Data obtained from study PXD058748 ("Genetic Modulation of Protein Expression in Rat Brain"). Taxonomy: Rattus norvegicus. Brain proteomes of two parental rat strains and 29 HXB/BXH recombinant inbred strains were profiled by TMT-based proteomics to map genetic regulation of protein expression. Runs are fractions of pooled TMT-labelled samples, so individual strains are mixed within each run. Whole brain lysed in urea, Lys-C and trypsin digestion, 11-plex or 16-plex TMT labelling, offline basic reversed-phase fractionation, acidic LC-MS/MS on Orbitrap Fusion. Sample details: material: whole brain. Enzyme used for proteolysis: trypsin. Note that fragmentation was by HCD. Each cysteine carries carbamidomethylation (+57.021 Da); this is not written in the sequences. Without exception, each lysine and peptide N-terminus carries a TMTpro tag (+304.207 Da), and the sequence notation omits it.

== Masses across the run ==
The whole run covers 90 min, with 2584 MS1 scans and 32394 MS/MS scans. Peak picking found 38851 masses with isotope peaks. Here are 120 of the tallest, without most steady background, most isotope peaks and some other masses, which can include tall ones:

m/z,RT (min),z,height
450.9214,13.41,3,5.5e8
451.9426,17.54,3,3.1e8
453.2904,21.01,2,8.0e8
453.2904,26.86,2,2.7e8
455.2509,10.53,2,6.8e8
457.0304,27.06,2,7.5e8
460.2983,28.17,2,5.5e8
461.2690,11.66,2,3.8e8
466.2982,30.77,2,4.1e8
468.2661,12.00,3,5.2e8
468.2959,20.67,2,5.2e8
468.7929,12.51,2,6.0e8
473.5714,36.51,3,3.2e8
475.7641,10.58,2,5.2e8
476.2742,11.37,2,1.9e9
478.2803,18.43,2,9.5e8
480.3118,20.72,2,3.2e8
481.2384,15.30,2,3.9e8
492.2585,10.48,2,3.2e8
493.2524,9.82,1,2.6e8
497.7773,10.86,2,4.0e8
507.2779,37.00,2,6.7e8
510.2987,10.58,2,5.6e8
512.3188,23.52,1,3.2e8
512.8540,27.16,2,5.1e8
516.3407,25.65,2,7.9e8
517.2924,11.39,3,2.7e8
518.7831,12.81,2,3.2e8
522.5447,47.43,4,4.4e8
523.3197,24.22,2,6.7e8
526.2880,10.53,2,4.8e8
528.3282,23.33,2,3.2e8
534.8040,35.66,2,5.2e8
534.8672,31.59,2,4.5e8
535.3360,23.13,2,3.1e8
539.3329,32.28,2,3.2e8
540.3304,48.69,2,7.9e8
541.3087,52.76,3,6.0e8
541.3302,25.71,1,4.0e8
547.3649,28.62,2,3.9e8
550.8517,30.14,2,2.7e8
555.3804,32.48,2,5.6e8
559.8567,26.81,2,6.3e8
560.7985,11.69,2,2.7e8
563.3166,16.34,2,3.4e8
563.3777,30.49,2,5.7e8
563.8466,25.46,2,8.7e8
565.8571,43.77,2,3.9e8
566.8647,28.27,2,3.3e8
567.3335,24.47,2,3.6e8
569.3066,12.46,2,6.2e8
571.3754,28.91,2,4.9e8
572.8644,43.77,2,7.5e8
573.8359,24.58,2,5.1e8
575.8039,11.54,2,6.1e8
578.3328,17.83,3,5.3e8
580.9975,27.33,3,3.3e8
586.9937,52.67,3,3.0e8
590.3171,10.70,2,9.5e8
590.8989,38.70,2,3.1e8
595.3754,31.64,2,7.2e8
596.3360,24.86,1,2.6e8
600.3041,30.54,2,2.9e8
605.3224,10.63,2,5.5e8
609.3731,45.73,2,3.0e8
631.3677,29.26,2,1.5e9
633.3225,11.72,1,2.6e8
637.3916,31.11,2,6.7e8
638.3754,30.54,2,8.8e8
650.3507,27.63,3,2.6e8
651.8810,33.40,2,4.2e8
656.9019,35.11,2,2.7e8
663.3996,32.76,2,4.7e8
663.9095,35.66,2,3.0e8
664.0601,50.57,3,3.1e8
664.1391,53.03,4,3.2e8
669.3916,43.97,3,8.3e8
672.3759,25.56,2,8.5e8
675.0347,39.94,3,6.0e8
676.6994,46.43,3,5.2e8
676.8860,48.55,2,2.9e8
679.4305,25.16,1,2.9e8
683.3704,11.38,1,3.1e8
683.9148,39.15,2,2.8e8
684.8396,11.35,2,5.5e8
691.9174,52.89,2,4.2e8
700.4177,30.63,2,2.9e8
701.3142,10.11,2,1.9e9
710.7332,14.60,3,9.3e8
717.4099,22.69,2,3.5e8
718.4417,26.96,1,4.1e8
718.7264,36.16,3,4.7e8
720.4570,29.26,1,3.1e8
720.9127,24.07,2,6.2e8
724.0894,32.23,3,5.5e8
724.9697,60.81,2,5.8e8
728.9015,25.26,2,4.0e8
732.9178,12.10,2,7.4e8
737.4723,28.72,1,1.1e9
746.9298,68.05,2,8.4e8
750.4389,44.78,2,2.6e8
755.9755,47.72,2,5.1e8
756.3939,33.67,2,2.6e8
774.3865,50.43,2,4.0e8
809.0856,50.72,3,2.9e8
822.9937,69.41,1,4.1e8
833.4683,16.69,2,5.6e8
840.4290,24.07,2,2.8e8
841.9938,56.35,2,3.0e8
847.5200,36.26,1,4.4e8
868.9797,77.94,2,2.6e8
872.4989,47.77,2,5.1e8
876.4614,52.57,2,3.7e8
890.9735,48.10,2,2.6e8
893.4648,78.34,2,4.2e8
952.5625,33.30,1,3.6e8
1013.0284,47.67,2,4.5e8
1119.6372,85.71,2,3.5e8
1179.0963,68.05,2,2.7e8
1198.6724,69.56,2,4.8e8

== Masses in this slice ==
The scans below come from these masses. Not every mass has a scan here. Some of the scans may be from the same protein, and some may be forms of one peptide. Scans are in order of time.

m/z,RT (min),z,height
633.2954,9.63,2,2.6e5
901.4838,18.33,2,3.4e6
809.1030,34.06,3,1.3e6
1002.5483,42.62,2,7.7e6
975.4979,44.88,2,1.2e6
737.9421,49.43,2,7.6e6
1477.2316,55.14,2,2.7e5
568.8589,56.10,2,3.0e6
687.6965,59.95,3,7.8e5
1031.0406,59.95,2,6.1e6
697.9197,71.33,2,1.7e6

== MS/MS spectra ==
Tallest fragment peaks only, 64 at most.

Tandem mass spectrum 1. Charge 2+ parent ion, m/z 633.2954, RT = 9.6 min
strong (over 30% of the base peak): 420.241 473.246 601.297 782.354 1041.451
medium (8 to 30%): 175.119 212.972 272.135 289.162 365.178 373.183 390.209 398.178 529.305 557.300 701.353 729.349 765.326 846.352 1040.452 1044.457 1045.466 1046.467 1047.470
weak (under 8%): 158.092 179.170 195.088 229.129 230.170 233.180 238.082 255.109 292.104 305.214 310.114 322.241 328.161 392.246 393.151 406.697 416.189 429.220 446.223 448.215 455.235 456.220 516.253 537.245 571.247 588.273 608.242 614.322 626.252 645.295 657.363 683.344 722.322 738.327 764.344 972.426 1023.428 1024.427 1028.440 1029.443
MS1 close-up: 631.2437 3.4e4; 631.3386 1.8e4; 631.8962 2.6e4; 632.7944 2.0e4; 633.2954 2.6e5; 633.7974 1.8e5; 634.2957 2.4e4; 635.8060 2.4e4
Peak assignments: 158.092 [y1-NH3+] | 175.119 [y1+] | 272.135 [y2-NH3+] | 289.162 [y2+] | 305.214 [whole tag] | 310.114 [internal HGD] | 365.178 [b4++] | 373.183 [y3-NH3+] | 390.209 [y3+] | 392.246 [a1+] | 420.241 [b1+] | 473.246 [y4-CH4SO+] | 529.305 [a2+] | 537.245 [y4+] | 557.300 [b2+] | 588.273 [y5-CH4SO+] | 601.297 [prec-CH4SO++] | 614.322 [b3+] | 645.295 [y6-CH4SO+] | 701.353 [a4+] | 729.349 [b4+] | 782.354 [y7-CH4SO+] | 846.352 [y7+]
Proposed peptide: DHGDM[+15.9949]TNR, 0.95
Source protein: Pre-mRNA-processing-splicing factor 8 (Prpf8, G3V6H2)

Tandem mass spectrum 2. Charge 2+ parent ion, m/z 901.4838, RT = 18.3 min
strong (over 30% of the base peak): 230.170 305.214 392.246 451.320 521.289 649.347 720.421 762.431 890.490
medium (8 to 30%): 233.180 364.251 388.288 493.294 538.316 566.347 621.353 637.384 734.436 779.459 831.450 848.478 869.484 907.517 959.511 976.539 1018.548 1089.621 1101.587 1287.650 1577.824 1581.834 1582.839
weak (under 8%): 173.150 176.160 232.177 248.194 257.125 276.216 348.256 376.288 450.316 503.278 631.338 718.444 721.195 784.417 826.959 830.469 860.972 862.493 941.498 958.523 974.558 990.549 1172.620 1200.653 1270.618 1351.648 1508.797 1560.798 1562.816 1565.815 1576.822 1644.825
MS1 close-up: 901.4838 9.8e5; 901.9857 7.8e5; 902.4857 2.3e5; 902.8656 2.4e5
Peak assignments: 257.125 [internal QQ] | 305.214 [whole tag] | 364.251 [a1+] | 392.246 [b1+] | 451.320 [y1+] | 493.294 [a2+] | 503.278 [b2-H2O+] | 521.289 [b2+] | 566.347 [y2+] | 621.353 [a3+] | 631.338 [b3-H2O+] | 637.384 [y3+] | 649.347 [b3+] | 720.421 [y4-CH4SO+] | 734.436 [a4+] | 762.431 [b4+] | 784.417 [y4+] | 848.478 [y5-CH4SO+] | 862.493 [a5+] | 869.484 [prec-CH4SO++] | 890.490 [b5+] | 976.539 [y6-CH4SO+] | 990.549 [a6+] | 1018.548 [b6+] | 1089.621 [y7-CH4SO+] | 1101.587 [b7-CH4SO+] | 1172.620 [b8-CH4SO+] | 1287.650 [b9-CH4SO+] | 1351.648 [b9+]
Proposed peptide: SEQIQQM[+15.9949]ADK, 0.99
Source protein: Citron rho-interacting kinase (Cit, E9PSL7)

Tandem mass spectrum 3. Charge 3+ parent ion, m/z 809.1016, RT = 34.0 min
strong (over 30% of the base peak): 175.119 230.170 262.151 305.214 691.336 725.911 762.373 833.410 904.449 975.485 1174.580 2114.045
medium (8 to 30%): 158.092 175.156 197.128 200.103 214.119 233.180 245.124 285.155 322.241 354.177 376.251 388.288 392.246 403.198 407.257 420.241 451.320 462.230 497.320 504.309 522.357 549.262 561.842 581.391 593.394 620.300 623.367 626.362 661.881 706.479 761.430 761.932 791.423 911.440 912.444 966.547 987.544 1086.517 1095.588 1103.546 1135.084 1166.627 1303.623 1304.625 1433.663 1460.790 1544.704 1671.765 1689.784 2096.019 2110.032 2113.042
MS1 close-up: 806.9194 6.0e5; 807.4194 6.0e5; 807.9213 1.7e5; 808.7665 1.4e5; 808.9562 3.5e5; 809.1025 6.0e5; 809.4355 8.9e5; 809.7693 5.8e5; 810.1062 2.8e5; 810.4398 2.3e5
Peak assignments: 158.092 [y1-NH3+] | 175.119 [y1+] | 200.103 [internal AQ] | 214.119 [internal AAA] | 245.124 [y2-NH3+] | 262.151 [y2+] | 285.155 [internal AAAA] | 305.214 [whole tag] | 462.230 [y4+] | 497.320 [b3++] | 549.262 [y5+] | 561.842 [b4++] | 620.300 [y6+] | 626.362 [b5++] | 661.881 [b6++] | 691.336 [y7+] | 725.911 [b7++] | 761.430 [b8++] | 761.932 [b8++ isotope] | 762.373 [y8+] | 833.410 [y9+] | 904.449 [y10+] | 975.485 [y11+] | 1086.517 [y12-NH3+] | 1103.546 [y12+] | 1174.580 [y13+] | 1303.623 [y14+] | 1304.625 [y14+ isotope] | 1671.765 [y17-NH3+]
Proposed peptide: KQQEEAQAAAAAASAESR, 0.99
Source protein: Sodium channel protein type 2 subunit alpha (Scn2a, P04775)

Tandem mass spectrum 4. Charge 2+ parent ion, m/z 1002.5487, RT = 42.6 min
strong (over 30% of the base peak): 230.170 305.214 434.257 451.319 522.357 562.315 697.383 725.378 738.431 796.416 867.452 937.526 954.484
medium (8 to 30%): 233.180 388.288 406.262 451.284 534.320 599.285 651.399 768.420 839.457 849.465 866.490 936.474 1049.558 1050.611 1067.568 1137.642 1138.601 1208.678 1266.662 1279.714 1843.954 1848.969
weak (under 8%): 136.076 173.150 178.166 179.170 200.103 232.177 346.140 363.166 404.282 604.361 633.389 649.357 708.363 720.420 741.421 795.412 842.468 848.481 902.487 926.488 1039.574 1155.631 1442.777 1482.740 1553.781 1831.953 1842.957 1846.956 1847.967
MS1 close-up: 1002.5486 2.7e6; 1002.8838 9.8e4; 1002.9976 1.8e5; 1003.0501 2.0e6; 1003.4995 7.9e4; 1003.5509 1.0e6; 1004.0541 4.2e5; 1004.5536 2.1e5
Peak assignments: 136.076 [immonium Y] | 200.103 [internal AQ] | 305.214 [whole tag] | 363.166 [internal QYA] | 406.262 [a1+] | 434.257 [b1+] | 451.319 [y1+] | 522.357 [y2+] | 534.320 [a2+] | 562.315 [b2+] | 633.389 [y3-H2O+] | 651.399 [y3+] | 697.383 [a3+] | 720.420 [y4-H2O+] | 725.378 [b3+] | 738.431 [y4+] | 768.420 [a4+] | 796.416 [b4+] | 839.457 [a5+] | 848.481 [y5-H2O+] | 849.465 [y5-NH3+] | 866.490 [y5+] | 867.452 [b5+] | 926.488 [a6+] | 936.474 [b6-H2O+] | 937.526 [y6+] | 954.484 [b6+] | 1039.574 [a7+] | 1049.558 [b7-H2O+] | 1050.611 [y7+] | 1067.568 [b7+] | 1137.642 [y8+] | 1138.601 [b8+] | 1208.678 [y9+] | 1266.662 [b9+] | 1279.714 [y10+] | 1442.777 [y11+] | 1482.740 [b11+] | 1553.781 [b12+]
Proposed peptide: EQYAASLAQSEAK, 0.99
Source protein: Microtubule-actin cross-linking factor 1 (Macf1, D3ZHV2)

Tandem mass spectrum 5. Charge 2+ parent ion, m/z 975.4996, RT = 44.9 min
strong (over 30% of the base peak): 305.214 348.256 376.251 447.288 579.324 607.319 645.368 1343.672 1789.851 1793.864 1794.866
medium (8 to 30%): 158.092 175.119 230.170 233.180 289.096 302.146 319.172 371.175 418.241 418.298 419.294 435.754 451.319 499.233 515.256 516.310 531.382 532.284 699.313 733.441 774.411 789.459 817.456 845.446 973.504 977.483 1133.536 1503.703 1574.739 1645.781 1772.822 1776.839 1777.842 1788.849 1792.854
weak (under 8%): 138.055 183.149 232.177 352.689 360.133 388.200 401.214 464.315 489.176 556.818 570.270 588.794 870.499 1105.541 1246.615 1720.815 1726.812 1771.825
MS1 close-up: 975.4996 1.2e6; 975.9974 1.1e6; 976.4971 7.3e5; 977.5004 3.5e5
Peak assignments: 158.092 [y1-NH3+] | 175.119 [y1+] | 289.096 [internal CQ] | 302.146 [y3-NH3+] | 305.214 [whole tag] | 319.172 [y3+] | 348.256 [a1+] | 360.133 [internal CQA] | 371.175 [internal CPL] | 376.251 [b1+] | 401.214 [y4-NH3+] | 418.241 [y4+] | 419.294 [a2+] | 447.288 [b2+] | 489.176 [internal CQAE] | 499.233 [internal PLCQ] | 515.256 [y5-NH3+] | 532.284 [y5+] | 570.270 [internal PLCQA] | 579.324 [a3+] | 607.319 [b3+] | 645.368 [y6+] | 699.313 [internal PLCQAE] | 774.411 [y7+] | 789.459 [a5+] | 817.456 [b5+] | 845.446 [y8+] | 973.504 [y9+] | 977.483 [b6+] | 1105.541 [b7+] | 1133.536 [y10+] | 1246.615 [y11+] | 1343.672 [y12+] | 1503.703 [y13+] | 1574.739 [y14+]
Proposed peptide: AACPLCQAELNVGSR, 0.99
Source protein: Protein bassoon (Bsn, O88778)

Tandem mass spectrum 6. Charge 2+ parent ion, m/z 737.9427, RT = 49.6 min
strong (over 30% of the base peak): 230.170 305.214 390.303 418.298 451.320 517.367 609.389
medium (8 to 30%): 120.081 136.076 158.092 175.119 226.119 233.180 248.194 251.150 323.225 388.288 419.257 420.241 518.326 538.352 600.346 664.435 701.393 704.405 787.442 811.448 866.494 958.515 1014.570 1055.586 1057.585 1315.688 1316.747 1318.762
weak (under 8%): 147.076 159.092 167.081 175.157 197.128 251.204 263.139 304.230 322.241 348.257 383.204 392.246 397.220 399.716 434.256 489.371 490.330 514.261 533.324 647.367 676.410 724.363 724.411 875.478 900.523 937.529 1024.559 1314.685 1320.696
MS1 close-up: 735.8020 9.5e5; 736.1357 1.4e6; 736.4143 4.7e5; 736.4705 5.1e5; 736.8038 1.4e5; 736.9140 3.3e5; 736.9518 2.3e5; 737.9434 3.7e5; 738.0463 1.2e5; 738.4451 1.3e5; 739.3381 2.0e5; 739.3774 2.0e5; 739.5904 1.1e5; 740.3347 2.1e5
Peak assignments: 120.081 [immonium F] | 305.214 [whole tag] | 390.303 [a1+] | 397.220 [y5-H2O++] | 418.298 [b1+] | 451.320 [y1+] | 489.371 [a2+] | 517.367 [b2+] | 538.352 [y2+] | 609.389 [y3+] | 664.435 [b3+] | 724.411 [y4+] | 811.448 [y5+] | 866.494 [b5+] | 937.529 [b6+] | 958.515 [y6+] | 1024.559 [b7+] | 1057.585 [y7+]
Proposed peptide: IVFSDASK, 0.99
Source protein: Protein bassoon (Bsn, O88778)

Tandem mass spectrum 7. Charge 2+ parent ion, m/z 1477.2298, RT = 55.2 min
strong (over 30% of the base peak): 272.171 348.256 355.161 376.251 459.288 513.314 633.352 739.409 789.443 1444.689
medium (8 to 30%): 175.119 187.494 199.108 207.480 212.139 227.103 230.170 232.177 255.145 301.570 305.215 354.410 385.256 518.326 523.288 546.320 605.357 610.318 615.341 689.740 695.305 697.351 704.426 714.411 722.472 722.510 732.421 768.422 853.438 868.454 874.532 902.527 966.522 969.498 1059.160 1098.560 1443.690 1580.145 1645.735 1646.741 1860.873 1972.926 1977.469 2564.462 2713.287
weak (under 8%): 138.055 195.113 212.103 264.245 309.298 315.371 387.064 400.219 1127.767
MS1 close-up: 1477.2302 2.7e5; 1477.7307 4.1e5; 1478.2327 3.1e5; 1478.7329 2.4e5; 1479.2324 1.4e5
Peak assignments: 175.119 [y1+] | 199.108 [internal EP-CO] | 227.103 [internal EP] | 255.145 [y2-NH3+] | 272.171 [y2+] | 305.215 [whole tag] | 348.256 [a1+] | 355.161 [internal PEQ] | 376.251 [b1+] | 385.256 [y3+] | 400.219 [internal GIQT] | 459.288 [b2-CH4SO+] | 513.314 [y4+] | 523.288 [b2+] | 546.320 [b3-CH4SO+] | 610.318 [b3+] | 633.352 [b4-CH4SO+] | 697.351 [b4+] | 732.421 [b5-CH4SO+] | 739.409 [y6+] | 789.443 [b6-CH4SO+] | 853.438 [b6+] | 868.454 [y7+] | 902.527 [b7-CH4SO+] | 966.522 [b7+] | 969.498 [y8+] | 1443.690 [y12+] | 1444.689 [y12+ isotope] | 1645.735 [y14+] | 1646.741 [y14+ isotope]
Proposed peptide: AM[+15.9949]SSVGIQTISDCSVQTEPEQLPR, 0.99
Source protein: Protein bassoon (Bsn, O88778)

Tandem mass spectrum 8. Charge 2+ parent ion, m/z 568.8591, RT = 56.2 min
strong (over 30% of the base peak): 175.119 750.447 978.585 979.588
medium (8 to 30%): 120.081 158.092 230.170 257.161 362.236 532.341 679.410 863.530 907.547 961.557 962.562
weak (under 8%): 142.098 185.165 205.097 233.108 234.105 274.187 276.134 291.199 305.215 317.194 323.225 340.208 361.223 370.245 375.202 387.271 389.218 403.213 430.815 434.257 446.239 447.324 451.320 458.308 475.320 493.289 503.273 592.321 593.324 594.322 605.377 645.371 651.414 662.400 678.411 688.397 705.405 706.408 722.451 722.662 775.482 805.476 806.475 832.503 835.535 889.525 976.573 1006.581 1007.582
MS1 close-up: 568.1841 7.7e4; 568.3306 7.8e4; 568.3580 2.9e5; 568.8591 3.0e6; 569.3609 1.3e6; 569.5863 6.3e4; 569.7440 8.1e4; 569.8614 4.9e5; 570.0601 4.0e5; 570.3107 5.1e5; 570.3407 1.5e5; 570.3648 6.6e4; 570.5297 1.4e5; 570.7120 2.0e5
Peak assignments: 120.081 [immonium F] | 158.092 [y1-NH3+] | 175.119 [y1+] | 257.161 [y2-NH3+] | 274.187 [y2+] | 276.134 [internal GFA] | 305.215 [whole tag] | 362.236 [b1+] | 370.245 [y3-NH3+] | 387.271 [y3+] | 389.218 [internal IGFA] | 447.324 [a2+] | 458.308 [y4+] | 475.320 [b2+] | 532.341 [b3+] | 605.377 [y5+] | 645.371 [y6-NH3+] | 651.414 [a4+] | 662.400 [y6+] | 679.410 [b4+] | 722.451 [a5+] | 750.447 [b5+] | 775.482 [y7+] | 835.535 [a6+] | 863.530 [b6+]
Proposed peptide: GIGFAIVR, 0.99
Source protein: Carbonyl reductase [NADPH] 1 (Cbr1, P47727)

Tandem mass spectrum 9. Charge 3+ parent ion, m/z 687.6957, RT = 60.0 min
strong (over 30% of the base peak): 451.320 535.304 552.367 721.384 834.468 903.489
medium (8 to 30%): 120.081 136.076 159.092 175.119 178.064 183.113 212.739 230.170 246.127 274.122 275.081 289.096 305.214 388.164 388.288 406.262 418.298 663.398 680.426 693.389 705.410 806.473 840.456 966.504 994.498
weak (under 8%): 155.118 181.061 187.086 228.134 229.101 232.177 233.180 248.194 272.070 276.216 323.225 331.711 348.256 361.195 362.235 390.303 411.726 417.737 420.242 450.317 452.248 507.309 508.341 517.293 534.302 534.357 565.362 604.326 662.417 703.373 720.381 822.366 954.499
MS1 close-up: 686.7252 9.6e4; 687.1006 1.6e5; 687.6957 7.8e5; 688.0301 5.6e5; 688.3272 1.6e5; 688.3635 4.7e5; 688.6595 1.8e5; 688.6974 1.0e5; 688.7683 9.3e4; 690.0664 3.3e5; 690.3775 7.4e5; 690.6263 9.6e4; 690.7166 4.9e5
Peak assignments: 159.092 [immonium W] | 228.134 [internal LN] | 246.127 [internal LC-CO] | 274.122 [internal LC] | 275.081 [internal NC] | 289.096 [internal CQ] | 305.214 [whole tag] | 331.711 [y3-H2O++] | 388.164 [internal CLN] | 406.262 [b1+] | 411.726 [y4-H2O++] | 451.320 [y1+] | 507.309 [a2+] | 517.293 [b2-H2O+] | 534.357 [y2-H2O+] | 535.304 [b2+] | 552.367 [y2+] | 662.417 [y3-H2O+] | 663.398 [y3-NH3+] | 680.426 [y3+] | 693.389 [a3+] | 703.373 [b3-H2O+] | 721.384 [b3+] | 806.473 [a4+] | 834.468 [b4+] | 840.456 [y4+] | 954.499 [y5+] | 966.504 [a5+] | 994.498 [b5+]
Proposed peptide: TEWLCLNCQTK, 0.99
Source protein: Protein bassoon (Bsn, O88778)

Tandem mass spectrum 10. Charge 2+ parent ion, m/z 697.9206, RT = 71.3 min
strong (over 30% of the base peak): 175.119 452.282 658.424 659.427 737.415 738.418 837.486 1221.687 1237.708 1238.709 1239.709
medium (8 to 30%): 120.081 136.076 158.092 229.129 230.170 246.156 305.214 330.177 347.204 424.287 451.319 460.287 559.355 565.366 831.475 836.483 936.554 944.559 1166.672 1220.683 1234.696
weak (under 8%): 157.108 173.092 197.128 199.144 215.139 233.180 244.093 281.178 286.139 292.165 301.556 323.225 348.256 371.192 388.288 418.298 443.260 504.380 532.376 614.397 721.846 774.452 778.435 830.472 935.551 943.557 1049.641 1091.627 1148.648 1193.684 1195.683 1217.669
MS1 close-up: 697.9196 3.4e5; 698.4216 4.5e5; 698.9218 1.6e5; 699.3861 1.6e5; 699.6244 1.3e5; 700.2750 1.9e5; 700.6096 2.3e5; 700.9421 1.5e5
Peak assignments: 120.081 [immonium F] | 157.108 [y1-H2O+] | 158.092 [y1-NH3+] | 175.119 [y1+] | 229.129 [y2-NH3+] | 246.156 [y2+] | 286.139 [internal LGD] | 305.214 [whole tag] | 330.177 [y3-NH3+] | 347.204 [y3+] | 371.192 [internal GDVV] | 424.287 [a1+] | 443.260 [y4-NH3+] | 452.282 [b1+] | 460.287 [y4+] | 559.355 [y5+] | 565.366 [b2+] | 658.424 [y6+] | 737.415 [b4+] | 830.472 [y8+] | 836.483 [b5+] | 935.551 [b6+] | 943.557 [y9+]
Proposed peptide: FLGDVVLTAR, 0.99
Source protein: Carbonyl reductase [NADPH] 1 (Cbr1, P47727)

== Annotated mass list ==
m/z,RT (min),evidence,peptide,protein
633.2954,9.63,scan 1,DHGDM[+15.9949]TNR,Prpf8
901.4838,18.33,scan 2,SEQIQQM[+15.9949]ADK,Cit
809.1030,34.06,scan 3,KQQEEAQAAAAAASAESR,Scn2a
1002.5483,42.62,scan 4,EQYAASLAQSEAK,Macf1
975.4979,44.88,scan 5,AACPLCQAELNVGSR,Bsn
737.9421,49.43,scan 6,IVFSDASK,Bsn
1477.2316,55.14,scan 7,AM[+15.9949]SSVGIQTISDCSVQTEPEQLPR,Bsn
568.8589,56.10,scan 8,GIGFAIVR,Cbr1
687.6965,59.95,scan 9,TEWLCLNCQTK,Bsn
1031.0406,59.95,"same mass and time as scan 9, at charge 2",TEWLCLNCQTK,Bsn
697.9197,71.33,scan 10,FLGDVVLTAR,Cbr1

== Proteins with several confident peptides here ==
- Scans 5, 6, 7 and 9: 4 peptides of Protein bassoon (Bsn, O88778). These scans cover residues 383-390, 460-474, 505-515 and 2654-2677 of its 3938 residues.
- Scans 8 and 10: 2 peptides of Carbonyl reductase [NADPH] 1 (Cbr1, P47727). These scans cover residues 16-23 and 29-38 of its 277 residues.